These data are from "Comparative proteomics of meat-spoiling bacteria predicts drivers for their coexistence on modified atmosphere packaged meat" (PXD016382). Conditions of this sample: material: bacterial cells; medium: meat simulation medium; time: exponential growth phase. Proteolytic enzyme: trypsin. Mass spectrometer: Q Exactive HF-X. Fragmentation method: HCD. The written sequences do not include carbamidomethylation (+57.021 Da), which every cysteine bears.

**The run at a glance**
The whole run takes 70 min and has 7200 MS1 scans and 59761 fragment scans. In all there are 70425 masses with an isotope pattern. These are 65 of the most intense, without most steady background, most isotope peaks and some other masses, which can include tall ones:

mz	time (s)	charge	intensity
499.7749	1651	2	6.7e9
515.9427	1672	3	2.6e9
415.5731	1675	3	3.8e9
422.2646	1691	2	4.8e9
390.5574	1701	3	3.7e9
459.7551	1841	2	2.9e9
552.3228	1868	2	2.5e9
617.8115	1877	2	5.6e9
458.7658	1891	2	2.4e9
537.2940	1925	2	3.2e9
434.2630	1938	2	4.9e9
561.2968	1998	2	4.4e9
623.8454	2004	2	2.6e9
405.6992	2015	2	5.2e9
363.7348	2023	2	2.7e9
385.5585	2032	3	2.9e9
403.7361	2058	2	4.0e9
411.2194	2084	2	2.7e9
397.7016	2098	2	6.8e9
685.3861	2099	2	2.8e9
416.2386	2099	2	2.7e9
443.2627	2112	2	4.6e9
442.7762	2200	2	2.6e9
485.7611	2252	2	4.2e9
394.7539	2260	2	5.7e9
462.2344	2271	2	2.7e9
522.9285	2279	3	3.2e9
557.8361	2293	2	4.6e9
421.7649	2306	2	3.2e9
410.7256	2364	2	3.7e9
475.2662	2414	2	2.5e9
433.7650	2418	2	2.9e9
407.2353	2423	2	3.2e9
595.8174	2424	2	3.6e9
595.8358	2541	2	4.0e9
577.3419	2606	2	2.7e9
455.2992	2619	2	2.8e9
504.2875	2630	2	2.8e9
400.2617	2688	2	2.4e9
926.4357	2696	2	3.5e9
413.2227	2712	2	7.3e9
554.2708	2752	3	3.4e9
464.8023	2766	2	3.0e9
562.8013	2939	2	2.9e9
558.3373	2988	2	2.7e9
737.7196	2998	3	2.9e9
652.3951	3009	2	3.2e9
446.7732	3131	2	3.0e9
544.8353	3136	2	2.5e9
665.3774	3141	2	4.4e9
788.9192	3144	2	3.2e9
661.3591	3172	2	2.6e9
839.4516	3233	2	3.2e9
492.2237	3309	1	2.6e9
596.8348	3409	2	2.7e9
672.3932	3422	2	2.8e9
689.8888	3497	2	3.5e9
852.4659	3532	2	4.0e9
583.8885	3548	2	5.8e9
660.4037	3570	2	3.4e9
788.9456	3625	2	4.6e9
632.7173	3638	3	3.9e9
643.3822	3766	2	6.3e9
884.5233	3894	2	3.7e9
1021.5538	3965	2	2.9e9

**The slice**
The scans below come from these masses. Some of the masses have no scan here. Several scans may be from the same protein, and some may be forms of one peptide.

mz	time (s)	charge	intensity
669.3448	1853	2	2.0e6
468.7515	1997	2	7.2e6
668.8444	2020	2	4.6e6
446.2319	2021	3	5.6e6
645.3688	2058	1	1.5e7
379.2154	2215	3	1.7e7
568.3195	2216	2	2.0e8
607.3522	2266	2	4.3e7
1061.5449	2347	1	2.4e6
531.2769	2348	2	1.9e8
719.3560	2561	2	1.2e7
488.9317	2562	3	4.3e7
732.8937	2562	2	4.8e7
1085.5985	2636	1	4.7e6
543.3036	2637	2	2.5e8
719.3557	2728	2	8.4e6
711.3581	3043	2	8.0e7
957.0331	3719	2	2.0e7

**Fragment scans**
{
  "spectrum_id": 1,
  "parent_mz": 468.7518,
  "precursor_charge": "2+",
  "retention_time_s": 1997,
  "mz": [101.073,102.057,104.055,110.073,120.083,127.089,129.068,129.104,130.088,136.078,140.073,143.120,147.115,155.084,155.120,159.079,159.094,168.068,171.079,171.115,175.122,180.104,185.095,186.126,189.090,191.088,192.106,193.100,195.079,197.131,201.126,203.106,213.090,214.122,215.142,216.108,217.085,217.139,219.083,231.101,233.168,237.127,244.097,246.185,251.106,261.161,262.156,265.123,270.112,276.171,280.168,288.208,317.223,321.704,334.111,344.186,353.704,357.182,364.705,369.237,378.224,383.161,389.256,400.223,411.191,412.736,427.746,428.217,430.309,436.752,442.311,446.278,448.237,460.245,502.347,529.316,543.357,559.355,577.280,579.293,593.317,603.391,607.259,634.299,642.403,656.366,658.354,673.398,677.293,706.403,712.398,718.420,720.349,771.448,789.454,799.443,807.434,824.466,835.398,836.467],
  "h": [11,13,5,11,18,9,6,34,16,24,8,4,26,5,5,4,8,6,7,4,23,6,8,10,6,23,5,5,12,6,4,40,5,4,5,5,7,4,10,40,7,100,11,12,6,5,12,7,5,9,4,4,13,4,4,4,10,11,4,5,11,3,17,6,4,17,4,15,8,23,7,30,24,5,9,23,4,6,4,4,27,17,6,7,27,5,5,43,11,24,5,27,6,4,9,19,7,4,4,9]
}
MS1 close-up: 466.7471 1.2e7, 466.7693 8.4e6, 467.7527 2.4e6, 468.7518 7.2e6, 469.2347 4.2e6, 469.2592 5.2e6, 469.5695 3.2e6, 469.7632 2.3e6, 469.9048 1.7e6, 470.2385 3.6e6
Fragment annotation:
Imm-E	102.057
Imm-M	104.055
y1	175.122
a2	203.106
b2-H2O	213.090
b2	231.101
y2	288.208
y6-CH4SO^2	321.704
b3	344.186
y6^2	353.704
p-CH4SO^2	436.752
y4	446.278
y5-CH4SO	529.316
y5	593.317
y6-CH4SO	642.403
y6	706.403
y7-CH4SO	771.448
What it could be:
1. TEIM[+15.9949]SALR (prob. 98%)
Protein: 2,3,4,5-tetrahydropyridine-2,6-dicarboxylate N-acetyltransferase (dapD, A0A1D2KYQ9)
Likely interfering peptide: TYNEIAVK/2 at m/z 469.26, with y1 147.115, y2 246.185, b2 265.123, y3 317.223, y4 430.309, y5 559.355, y6 673.398, y7 836.467

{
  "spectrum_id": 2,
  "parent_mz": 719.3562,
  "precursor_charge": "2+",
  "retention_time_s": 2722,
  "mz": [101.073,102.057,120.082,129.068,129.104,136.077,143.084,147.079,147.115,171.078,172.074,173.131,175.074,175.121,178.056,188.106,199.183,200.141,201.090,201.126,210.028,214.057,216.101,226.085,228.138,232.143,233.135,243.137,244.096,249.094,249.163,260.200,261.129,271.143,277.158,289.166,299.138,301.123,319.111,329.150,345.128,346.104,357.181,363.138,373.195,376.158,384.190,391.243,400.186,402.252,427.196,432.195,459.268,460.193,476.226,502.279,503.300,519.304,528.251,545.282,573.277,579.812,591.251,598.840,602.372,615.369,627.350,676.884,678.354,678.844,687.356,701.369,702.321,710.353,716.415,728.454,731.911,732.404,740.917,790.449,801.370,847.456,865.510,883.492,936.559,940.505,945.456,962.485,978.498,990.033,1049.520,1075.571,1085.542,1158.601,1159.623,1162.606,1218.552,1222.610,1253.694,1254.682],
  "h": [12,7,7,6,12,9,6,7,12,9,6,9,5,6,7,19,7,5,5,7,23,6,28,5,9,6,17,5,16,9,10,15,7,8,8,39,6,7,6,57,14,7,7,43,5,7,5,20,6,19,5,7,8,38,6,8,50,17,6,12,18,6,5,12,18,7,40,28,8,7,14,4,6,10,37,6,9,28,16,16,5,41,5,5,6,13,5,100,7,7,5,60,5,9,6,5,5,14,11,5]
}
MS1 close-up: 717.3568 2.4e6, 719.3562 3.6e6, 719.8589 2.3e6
Fragment annotation:
y1	175.121
a2	188.106
b2	216.101
LGG internal	228.138
y2	232.143
y3	289.166
b3-CH4SO	299.138
b3-H2O	345.128
b3	363.138
M[+15.9949]ID internal	376.158
y4	402.252
DMNV internal	460.193
b4	476.226
y5	503.300
b5	591.251
y6	602.372
p-CH4SO^2	687.356
p-H2O^2	710.353
y7	716.415
y8	847.456
y9-NH3	945.456
y9	962.485
y10	1075.571
b10-CH4SO	1085.542
y11	1222.610
What it could be:
1. NTM[+15.9949]IDMNVTLGGR (prob. 99%)
Protein: 2,3,4,5-tetrahydropyridine-2,6-dicarboxylate N-acetyltransferase (dapD, A0A1D2KYQ9)

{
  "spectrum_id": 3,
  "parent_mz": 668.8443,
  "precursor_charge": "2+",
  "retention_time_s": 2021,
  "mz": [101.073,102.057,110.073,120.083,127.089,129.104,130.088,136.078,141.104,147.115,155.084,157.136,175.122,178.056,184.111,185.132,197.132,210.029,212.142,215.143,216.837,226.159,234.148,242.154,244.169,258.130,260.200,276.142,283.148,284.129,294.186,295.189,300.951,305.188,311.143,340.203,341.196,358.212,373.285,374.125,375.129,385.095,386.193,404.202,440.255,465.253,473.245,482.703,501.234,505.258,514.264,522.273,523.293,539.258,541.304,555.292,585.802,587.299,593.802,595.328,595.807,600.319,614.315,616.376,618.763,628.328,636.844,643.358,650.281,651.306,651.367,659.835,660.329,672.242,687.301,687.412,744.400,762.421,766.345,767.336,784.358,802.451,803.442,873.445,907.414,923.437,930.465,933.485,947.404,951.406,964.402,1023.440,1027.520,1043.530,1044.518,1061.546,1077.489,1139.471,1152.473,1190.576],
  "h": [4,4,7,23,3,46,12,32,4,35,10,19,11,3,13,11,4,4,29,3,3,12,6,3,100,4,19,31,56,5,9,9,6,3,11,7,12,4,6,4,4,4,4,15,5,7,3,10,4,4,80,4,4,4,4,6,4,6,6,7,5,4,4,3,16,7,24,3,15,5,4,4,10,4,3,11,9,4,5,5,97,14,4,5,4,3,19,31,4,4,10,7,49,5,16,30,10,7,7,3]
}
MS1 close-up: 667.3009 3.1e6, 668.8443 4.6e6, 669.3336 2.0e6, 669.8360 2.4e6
Fragment annotation:
Imm-Q	101.073
Imm-E	102.057
y1-H2O	129.104
y1-NH3	130.088
y1	147.115
b2-CH4SO	212.142
b2-H2O	258.130
y2	260.200
b2	276.142
b3-CH4SO	340.203
y3	373.285
b3-H2O	386.193
b3	404.202
b8^2	482.703
y9-H2O^2	522.273
y10^2	595.328
y5	616.376
p-CH4SO^2	636.844
p-H2O^2	659.835
p-NH3^2	660.329
y6	687.412
y8	933.485
b8	964.402
y9-H2O	1043.530
y9-NH3	1044.518
y9	1061.546
b9	1077.489
b10	1190.576
What it could be:
1. M[+15.9949]KQMDANEIIK (prob. 99%)
Protein: 2,3,4,5-tetrahydropyridine-2,6-dicarboxylate N-acetyltransferase (dapD, A0A1D2KYQ9)

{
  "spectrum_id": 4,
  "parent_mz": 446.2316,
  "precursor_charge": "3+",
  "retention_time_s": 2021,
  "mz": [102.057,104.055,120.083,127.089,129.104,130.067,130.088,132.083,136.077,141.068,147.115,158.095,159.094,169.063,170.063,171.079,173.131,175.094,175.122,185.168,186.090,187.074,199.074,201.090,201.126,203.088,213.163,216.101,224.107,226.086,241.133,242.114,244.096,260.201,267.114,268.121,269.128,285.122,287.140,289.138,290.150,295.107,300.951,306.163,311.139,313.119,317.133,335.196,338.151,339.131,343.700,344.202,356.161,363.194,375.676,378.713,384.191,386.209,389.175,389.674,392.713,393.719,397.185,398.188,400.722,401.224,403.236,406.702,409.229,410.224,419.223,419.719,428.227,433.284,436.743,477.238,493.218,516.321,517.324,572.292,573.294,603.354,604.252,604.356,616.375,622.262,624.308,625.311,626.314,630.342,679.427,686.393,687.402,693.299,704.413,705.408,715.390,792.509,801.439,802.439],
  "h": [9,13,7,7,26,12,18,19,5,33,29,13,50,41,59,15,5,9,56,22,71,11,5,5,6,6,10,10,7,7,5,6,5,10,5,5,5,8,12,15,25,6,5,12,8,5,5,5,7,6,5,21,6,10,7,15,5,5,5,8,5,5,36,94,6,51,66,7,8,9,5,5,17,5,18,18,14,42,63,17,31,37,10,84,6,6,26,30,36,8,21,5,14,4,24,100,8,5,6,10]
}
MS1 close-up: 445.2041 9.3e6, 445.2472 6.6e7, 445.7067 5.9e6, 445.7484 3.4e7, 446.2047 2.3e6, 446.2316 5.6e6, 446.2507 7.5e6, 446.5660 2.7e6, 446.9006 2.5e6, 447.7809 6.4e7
Same neutral mass as scan 3, at another charge and at about the same time. A modification may sit on another residue here, which would move the fragments between the two sites. Recurring here: scan 3's y1, y2, y5 and y6.
Fragment annotation:
Imm-E	102.057
Imm-M	104.055
y1-H2O	129.104
y1-NH3	130.088
y1	147.115
b3-NH3^2	186.090
y2	260.201
b4^2	268.121
y6-H2O^2	335.196
y6^2	344.202
y7-H2O^2	392.713
y5	616.375
y6	687.402
y7	802.439
What it could be:
1. MKQM[+15.9949]DANEIIK (prob. 80%)
2. M[+15.9949]KQMDANEIIK (prob. 10%)
The doubt is over which residue is modified.
Protein: 2,3,4,5-tetrahydropyridine-2,6-dicarboxylate N-acetyltransferase (dapD, A0A1D2KYQ9)
Likely interfering peptide: ANTSILDR/2 at m/z 445.25, with y1 175.122, b3 287.140, y2 290.150, y3 403.236, y4 516.321, y5 603.354

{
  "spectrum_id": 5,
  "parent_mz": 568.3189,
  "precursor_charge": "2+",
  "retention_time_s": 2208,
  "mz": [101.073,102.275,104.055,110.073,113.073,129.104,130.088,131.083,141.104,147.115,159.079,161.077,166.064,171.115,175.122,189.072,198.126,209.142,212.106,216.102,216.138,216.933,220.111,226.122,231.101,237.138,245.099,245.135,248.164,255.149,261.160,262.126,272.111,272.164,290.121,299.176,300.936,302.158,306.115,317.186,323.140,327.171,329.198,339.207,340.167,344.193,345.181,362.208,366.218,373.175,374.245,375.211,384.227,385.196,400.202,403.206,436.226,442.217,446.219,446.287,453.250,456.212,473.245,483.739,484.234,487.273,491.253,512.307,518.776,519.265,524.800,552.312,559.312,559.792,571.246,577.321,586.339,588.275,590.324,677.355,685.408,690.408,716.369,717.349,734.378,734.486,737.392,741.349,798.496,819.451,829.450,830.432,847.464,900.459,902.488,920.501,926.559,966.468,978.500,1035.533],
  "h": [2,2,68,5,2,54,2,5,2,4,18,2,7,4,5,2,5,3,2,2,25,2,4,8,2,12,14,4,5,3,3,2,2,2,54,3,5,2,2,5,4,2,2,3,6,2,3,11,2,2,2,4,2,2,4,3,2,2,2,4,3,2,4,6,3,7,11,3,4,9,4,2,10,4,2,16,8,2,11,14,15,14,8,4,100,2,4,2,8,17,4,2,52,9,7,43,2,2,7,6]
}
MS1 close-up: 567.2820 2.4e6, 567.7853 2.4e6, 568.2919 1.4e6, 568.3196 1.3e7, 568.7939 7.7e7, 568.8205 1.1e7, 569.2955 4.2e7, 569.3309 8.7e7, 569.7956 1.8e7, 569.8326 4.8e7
Fragment annotation:
Imm-M	104.055
y1	175.122
b2-H2O	198.126
b2	216.138
SAL internal	272.164
b3-H2O	299.176
b3	317.186
y9^2	524.800
b5	559.312
y5	577.321
y6	690.408
y7	819.451
y8-H2O	902.488
y8	920.501
What it could be:
1. SKTEIMSALR (prob. 99%)
Protein: 2,3,4,5-tetrahydropyridine-2,6-dicarboxylate N-acetyltransferase (dapD, A0A1D2KYQ9)
Likely interfering peptide: TGMLGSVENTK/2 at m/z 568.79, with y1 147.115, b2 159.079, y2 248.164, b3 290.121, y3 362.208, b4 403.206, y4 491.253, y5 590.324, y6 677.355, y7 734.378, y8 847.464, y9 978.500, y10 1035.533

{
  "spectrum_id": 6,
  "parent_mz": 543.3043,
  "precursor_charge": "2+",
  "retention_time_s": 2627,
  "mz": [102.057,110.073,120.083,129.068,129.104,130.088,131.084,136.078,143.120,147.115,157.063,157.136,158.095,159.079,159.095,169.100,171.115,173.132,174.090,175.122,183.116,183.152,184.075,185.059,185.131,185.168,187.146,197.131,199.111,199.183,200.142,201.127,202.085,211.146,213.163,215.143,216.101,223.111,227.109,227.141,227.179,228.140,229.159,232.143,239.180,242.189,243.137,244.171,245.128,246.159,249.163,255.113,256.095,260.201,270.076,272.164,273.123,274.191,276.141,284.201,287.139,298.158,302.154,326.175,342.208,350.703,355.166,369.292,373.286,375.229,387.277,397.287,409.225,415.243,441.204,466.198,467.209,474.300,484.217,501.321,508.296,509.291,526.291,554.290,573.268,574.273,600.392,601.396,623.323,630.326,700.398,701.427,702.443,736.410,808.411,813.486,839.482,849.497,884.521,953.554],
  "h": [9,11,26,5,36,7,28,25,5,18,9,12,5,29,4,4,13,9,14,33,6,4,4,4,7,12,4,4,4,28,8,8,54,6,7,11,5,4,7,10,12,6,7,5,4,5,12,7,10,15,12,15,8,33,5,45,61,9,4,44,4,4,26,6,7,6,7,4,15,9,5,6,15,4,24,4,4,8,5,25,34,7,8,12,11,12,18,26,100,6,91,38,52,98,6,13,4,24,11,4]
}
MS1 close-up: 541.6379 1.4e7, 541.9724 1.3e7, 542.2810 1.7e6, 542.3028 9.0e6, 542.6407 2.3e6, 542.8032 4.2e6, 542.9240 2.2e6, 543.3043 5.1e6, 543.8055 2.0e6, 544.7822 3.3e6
Fragment annotation:
Imm-E	102.057
y1-H2O	129.104
y1-NH3	130.088
y1	147.115
a2	174.090
b2-H2O	184.075
b2-NH3	185.059
b2	202.085
y2-H2O	242.189
a3	245.128
b3-H2O	255.113
b3-NH3	256.095
y2	260.201
SAI internal	272.164
b3	273.123
PEV internal	326.175
y6^2	350.703
y3	375.229
PEVD internal	441.204
y4	474.300
PEVDL internal	554.290
y6	700.398
y7	813.486
y8	884.521
What it could be:
1. NSAIPEVDLK (prob. 99%)
Protein: 2,3,4,5-tetrahydropyridine-2,6-dicarboxylate N-acetyltransferase (dapD, A0A1D2KYQ9)

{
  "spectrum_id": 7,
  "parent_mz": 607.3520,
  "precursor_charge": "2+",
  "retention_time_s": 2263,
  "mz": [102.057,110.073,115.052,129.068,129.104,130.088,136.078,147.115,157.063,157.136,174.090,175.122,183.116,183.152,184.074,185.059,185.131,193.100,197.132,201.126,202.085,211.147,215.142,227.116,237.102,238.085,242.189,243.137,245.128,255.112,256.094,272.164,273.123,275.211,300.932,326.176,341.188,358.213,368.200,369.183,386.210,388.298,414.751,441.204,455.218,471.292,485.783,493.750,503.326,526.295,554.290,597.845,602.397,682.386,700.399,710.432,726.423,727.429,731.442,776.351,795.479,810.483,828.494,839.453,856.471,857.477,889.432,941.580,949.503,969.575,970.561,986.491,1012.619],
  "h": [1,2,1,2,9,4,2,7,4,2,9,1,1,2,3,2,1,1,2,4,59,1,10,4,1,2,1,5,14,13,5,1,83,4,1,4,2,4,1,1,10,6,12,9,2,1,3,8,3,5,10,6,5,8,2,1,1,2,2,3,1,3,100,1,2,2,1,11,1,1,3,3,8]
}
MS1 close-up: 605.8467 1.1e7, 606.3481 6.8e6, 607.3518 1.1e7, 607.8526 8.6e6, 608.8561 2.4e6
Against scan 6, the neutral mass is about 128.10 Da heavier. Shared peaks include that scan's b2, b3 and y1. Moved by the same mass, divided by the ion's charge: that scan's y2 to 388.298 (y3 here), y3 to 503.326 (y4 here), y4 to 602.397 (y5 here), y6 to 828.494 (y7 here), y6^2 to 414.751 (y7^2 here).
Fragment annotation:
Imm-E	102.057
y1-H2O	129.104
y1-NH3	130.088
y1	147.115
AI-CO internal	157.136
a2	174.090
IP-CO internal	183.152
b2-H2O	184.074
b2-NH3	185.059
AI internal	185.131
b2	202.085
IP internal	211.147
LK internal	242.189
a3	245.128
b3-H2O	255.112
b3-NH3	256.094
SAI internal	272.164
b3	273.123
y2	275.211
PEV internal	326.176
a4	358.213
b4-H2O	368.200
b4-NH3	369.183
b4	386.210
y3	388.298
y7^2	414.751
PEVD internal	441.204
y8^2	471.292
y4	503.326
PEVDL internal	554.290
y5	602.397
PEVDLK internal	682.386
y6	731.442
y7-H2O	810.483
y7	828.494
y8	941.580
y9	1012.619
What it could be:
1. NSAIPEVDLKK (prob. 99%)
Protein: 2,3,4,5-tetrahydropyridine-2,6-dicarboxylate N-acetyltransferase (dapD, A0A1D2KYQ9)

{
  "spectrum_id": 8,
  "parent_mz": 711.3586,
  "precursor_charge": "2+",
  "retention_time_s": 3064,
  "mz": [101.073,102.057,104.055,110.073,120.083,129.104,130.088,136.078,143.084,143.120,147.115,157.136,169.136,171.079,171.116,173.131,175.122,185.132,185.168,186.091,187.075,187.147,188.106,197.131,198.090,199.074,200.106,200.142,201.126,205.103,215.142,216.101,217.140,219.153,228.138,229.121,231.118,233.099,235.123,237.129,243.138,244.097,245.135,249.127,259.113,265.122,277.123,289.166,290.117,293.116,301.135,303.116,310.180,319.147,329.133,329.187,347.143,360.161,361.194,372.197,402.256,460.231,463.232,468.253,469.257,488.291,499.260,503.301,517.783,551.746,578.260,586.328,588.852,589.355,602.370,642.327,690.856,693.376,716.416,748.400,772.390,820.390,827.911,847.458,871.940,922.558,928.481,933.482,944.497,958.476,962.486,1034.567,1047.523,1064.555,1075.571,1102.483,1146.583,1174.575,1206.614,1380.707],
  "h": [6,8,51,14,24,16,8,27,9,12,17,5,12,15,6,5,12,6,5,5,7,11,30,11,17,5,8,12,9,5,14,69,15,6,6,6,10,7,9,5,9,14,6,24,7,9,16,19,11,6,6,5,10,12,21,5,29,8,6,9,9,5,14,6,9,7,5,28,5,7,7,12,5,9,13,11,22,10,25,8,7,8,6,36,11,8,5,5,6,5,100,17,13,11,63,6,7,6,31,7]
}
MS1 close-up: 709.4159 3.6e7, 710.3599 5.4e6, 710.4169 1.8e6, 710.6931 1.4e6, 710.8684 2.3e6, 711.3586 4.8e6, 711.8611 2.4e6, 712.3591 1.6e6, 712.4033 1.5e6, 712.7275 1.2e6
Against scan 2, the neutral mass is about 16.00 Da lighter. The peaks in common include that scan's y3, y4, y5, y6, y7, y8, y9 and y10. Moved by the same mass: scan 2's b3 to 347.143, b4 to 460.231, y11 to 1206.614.
Fragment annotation:
Imm-M	104.055
LG-CO internal	143.120
LG internal	171.116
VT-CO internal	173.131
y1	175.122
TL-CO internal	187.147
a2	188.106
TL-H2O internal	197.131
b2-H2O	198.090
b2-NH3	199.074
VT internal	201.126
TM-CO internal	205.103
TL internal	215.142
b2	216.101
MI-CO internal	217.140
LGG internal	228.138
ID internal	229.121
TM internal	233.099
MI internal	245.135
y3	289.166
a3	319.147
b3-H2O	329.133
TLGG internal	329.187
b3	347.143
MID internal	360.161
y4	402.256
b4	460.231
y5	503.301
y6	602.370
y7	716.416
y8	847.458
y9	962.486
y10	1075.571
y11	1206.614
What it could be:
1. NTMIDMNVTLGGR (prob. 99%)
Protein: 2,3,4,5-tetrahydropyridine-2,6-dicarboxylate N-acetyltransferase (dapD, A0A1D2KYQ9)

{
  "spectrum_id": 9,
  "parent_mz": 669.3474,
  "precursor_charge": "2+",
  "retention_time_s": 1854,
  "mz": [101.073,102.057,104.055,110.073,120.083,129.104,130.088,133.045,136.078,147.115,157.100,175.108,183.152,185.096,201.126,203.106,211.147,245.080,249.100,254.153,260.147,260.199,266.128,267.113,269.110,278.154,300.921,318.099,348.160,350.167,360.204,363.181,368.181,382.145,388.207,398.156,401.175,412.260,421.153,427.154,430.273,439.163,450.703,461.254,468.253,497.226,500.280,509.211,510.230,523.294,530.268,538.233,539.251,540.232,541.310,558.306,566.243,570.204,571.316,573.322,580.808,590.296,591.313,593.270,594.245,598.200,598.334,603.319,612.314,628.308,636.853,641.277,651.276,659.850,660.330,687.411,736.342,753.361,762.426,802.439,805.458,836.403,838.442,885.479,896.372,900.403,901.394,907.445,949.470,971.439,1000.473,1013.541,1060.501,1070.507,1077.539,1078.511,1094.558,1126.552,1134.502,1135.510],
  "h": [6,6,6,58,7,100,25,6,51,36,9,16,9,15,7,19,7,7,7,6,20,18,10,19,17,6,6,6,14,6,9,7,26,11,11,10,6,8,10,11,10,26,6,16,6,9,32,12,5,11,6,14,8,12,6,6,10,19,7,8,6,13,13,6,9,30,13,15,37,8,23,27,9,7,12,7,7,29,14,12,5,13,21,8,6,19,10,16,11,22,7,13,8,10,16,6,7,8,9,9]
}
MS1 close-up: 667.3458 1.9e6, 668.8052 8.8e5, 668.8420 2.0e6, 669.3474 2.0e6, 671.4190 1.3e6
Fragment annotation:
Imm-Q	101.073
Imm-E	102.057
Imm-M	104.055
y1-H2O	129.104
y1-NH3	130.088
y1	147.115
b2	260.147
y2	260.199
a3	360.204
b3	388.207
y9-H2O^2	530.268
b9^2	539.251
y10^2	603.319
p-NH3^2	660.330
y6	687.411
y7	802.439
y8-CH4SO	885.479
b8-CH4SO	900.403
y8	949.470
y9-CH4SO	1013.541
y9-NH3	1060.501
y9	1077.539
What it could be:
1. MKQM[+15.9949]DANEIIK isolated at M+1 (prob. 99%)
Protein: 2,3,4,5-tetrahydropyridine-2,6-dicarboxylate N-acetyltransferase (dapD, A0A1D2KYQ9)

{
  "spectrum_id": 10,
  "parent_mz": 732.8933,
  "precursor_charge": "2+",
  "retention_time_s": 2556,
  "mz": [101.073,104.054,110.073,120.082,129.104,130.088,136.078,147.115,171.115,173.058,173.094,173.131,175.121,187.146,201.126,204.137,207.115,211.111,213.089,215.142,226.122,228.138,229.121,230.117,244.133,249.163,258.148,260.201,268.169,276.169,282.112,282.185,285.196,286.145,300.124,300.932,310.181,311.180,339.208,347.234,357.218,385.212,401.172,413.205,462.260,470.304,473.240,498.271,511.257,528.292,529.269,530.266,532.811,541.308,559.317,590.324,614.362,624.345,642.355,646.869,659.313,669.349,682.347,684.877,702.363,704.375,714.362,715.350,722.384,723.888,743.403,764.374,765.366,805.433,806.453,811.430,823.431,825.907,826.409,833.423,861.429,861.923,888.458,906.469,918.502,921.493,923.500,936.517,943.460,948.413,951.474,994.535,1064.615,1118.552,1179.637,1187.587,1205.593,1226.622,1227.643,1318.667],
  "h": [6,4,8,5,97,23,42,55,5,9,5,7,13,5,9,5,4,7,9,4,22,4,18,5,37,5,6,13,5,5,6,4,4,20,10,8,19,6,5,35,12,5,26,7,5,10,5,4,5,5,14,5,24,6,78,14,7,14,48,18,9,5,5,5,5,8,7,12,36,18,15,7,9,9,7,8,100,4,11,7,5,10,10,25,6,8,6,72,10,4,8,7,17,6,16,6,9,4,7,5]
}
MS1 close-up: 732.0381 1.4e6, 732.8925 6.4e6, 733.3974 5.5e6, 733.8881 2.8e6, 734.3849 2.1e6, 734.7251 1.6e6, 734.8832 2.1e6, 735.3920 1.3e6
Fragment annotation:
y1-H2O	129.104
y1-NH3	130.088
Imm-Y	136.078
y1	147.115
b2	173.058
SI-CO internal	173.131
IT-CO internal	187.146
SI internal	201.126
PD internal	213.089
IT internal	215.142
DL internal	229.121
DK internal	244.133
a3	258.148
y2	260.201
PDS-H2O internal	282.112
b3	286.145
PDS internal	300.124
y3	347.234
LDK internal	357.218
b4	401.172
PDSI internal	413.205
y4	462.260
LDKI internal	470.304
b5-H2O	511.257
b5	529.269
y9^2	532.811
y5-H2O	541.308
y5	559.317
y10^2	590.324
a6	614.362
b6-H2O	624.345
b6	642.355
y11^2	646.869
y12^2	704.375
y6	722.384
p-H2O^2	723.888
b7	743.403
y7	823.431
b8-H2O	888.458
b8	906.469
y8-H2O	918.502
y8	936.517
y9	1064.615
b10	1118.552
y10	1179.637
b11	1205.593
b12	1318.667
What it could be:
1. GDLDKITYPDSIK (prob. 99%)
Protein: 2,3,4,5-tetrahydropyridine-2,6-dicarboxylate N-acetyltransferase (dapD, A0A1D2KYQ9)

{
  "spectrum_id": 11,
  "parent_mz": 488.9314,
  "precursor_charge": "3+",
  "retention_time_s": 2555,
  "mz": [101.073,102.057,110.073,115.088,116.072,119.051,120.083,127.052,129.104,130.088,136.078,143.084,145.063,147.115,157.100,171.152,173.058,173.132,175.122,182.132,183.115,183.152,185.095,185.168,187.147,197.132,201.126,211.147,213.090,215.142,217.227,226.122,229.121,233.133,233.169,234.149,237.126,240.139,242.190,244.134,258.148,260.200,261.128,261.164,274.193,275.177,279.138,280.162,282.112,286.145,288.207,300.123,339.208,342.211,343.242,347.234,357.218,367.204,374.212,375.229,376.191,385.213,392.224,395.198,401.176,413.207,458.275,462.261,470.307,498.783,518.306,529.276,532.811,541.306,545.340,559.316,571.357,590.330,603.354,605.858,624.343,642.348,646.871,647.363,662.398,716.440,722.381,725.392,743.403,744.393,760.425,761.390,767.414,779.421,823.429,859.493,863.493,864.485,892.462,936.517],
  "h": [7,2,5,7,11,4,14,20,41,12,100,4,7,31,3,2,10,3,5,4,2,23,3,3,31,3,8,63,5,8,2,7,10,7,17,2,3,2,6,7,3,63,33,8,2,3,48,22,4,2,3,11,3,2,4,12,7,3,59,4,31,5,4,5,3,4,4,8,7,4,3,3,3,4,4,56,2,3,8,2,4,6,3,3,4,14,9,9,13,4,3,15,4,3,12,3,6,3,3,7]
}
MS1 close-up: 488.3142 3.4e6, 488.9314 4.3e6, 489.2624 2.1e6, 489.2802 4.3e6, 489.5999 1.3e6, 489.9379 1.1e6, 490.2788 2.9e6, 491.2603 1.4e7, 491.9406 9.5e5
The same neutral mass as scan 10, in a different charge state and at about the same time. Recurring here: that scan's y4, y5, y6, y7, y8, y9^2, y10^2 and y11^2.
Fragment annotation:
y1-H2O	129.104
y1-NH3	130.088
Imm-Y	136.078
a2	145.063
y1	147.115
b2	173.058
y2-H2O	242.190
a3	258.148
y2	260.200
y5^2	280.162
PDS-H2O internal	282.112
b3	286.145
PDS internal	300.123
y3	347.234
LDK internal	357.218
b4	401.176
PDSI internal	413.207
y4	462.261
LDKI internal	470.307
y9^2	532.811
y5-H2O	541.306
y5	559.316
y10^2	590.330
b6-H2O	624.343
b6	642.348
y11^2	646.871
y6	722.381
b7-H2O	725.392
b7	743.403
y7	823.429
y8	936.517
What it could be:
1. GDLDKITYPDSIK (prob. 99%)
Protein: 2,3,4,5-tetrahydropyridine-2,6-dicarboxylate N-acetyltransferase (dapD, A0A1D2KYQ9)

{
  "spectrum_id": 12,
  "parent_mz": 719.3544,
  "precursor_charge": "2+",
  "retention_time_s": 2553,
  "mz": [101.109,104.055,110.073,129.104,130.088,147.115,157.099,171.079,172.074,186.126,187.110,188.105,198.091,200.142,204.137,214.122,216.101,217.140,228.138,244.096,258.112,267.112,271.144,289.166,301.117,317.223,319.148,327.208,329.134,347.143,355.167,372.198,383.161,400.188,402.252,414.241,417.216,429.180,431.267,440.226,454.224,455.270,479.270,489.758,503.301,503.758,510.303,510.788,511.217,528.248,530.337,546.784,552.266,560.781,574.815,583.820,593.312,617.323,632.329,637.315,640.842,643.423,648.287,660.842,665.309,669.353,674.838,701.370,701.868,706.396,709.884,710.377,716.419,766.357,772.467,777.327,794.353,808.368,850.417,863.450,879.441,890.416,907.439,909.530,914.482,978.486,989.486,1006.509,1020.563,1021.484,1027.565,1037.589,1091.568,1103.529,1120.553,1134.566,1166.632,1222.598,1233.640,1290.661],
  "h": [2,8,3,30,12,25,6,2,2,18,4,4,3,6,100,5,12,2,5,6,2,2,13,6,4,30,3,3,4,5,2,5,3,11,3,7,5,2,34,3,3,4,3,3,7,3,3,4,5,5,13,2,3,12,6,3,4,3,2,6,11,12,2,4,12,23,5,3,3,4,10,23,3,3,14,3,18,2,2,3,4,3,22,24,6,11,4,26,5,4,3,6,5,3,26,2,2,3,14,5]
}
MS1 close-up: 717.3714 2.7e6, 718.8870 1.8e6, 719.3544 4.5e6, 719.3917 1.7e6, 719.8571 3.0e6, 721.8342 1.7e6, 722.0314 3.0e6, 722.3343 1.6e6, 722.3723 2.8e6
The same precursor as scan 2, but 3 min earlier. A modification may sit on another residue here, which would move the fragments between the two sites. The peaks in common include that scan's b2, y3, y4, y5, y7 and y11.
Fragment annotation:
Imm-M	104.055
a2	188.105
b2-H2O	198.091
b2	216.101
y3	289.166
a3	319.148
b3-H2O	329.134
b3	347.143
y4	402.252
y5	503.301
y7	716.419
y8	863.450
y9-CH4SO	914.482
y9	978.486
y10-CH4SO	1027.565
y10	1091.568
y11	1222.598
What it could be:
1. NTMIDM[+15.9949]NVTLGGR (prob. 90%)
Protein: 2,3,4,5-tetrahydropyridine-2,6-dicarboxylate N-acetyltransferase (dapD, A0A1D2KYQ9)

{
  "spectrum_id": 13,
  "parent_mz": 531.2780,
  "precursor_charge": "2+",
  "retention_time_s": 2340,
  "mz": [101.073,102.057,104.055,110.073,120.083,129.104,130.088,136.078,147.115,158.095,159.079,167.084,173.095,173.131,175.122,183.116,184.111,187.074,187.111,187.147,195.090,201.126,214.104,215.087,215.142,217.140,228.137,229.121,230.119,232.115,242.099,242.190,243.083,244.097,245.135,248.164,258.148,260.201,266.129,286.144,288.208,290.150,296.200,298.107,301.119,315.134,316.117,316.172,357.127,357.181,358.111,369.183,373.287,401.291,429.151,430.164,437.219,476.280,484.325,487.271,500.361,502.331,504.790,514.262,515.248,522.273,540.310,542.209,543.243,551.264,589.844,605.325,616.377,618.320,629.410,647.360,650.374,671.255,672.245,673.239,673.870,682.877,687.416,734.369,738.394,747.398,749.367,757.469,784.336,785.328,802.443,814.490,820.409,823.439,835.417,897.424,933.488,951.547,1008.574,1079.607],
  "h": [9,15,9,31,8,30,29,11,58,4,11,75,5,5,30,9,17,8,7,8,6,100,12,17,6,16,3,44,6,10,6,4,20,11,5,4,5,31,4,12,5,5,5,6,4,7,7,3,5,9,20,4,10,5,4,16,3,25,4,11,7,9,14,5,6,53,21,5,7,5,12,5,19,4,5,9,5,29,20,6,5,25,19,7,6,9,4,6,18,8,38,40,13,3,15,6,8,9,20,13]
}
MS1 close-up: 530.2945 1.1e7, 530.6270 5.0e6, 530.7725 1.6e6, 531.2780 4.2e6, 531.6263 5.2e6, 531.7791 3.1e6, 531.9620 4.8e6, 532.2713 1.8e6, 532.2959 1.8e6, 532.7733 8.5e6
Compared with scan 3, this peptide measures about 275.13 Da lighter. The peaks in common include scan 3's y1, y2, y3, y5, y6 and y8.
Fragment annotation:
a1	101.073
Imm-E	102.057
Imm-M	104.055
y1-H2O	129.104
y1-NH3	130.088
y1	147.115
a2	232.115
b2-H2O	242.099
y2-H2O	242.190
b2-NH3	243.083
y2	260.201
DAN internal	301.119
ANE internal	315.134
b3-H2O	357.127
NEI internal	357.181
b3-NH3	358.111
y3	373.287
b4-NH3	429.151
DANE internal	430.164
y4-H2O	484.325
y4	502.331
p-H2O^2	522.273
b5-H2O	542.209
y5	616.377
b6-H2O	671.255
b6-NH3	672.245
y6	687.416
b7-H2O	784.336
b7-NH3	785.328
y7	802.443
b8-H2O	897.424
y8	933.488
What it could be:
1. QMDANEIIK (prob. 99%)
Protein: 2,3,4,5-tetrahydropyridine-2,6-dicarboxylate N-acetyltransferase (dapD, A0A1D2KYQ9)

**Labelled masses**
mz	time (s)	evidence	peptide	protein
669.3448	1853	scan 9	MKQM[+15.9949]DANEIIK isolated at M+1	dapD
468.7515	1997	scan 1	TEIM[+15.9949]SALR	dapD
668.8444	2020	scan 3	M[+15.9949]KQMDANEIIK	dapD
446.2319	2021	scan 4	MKQM[+15.9949]DANEIIK (site uncertain)	dapD
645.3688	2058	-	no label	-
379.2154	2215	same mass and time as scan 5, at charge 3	SKTEIMSALR	dapD
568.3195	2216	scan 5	SKTEIMSALR	dapD
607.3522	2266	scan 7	NSAIPEVDLKK	dapD
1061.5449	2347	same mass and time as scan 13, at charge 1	QMDANEIIK	dapD
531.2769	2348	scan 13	QMDANEIIK	dapD
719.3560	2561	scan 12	NTMIDM[+15.9949]NVTLGGR	dapD
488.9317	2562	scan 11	GDLDKITYPDSIK	dapD
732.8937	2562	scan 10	GDLDKITYPDSIK	dapD
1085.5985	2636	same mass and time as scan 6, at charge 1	NSAIPEVDLK	dapD
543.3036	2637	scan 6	NSAIPEVDLK	dapD
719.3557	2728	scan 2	NTM[+15.9949]IDMNVTLGGR	dapD
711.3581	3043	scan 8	NTMIDMNVTLGGR	dapD
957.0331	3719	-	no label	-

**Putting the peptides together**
- Scans 1, 2, 3, 4, 5, 6, 7, 8, 9, 10, 11, 12 and 13: 8 peptides of 2,3,4,5-tetrahydropyridine-2,6-dicarboxylate N-acetyltransferase (dapD, A0A1D2KYQ9). These scans cover residues 1-11, 28-40, 79-89, 127-139 and 225-234 of its 236 residues.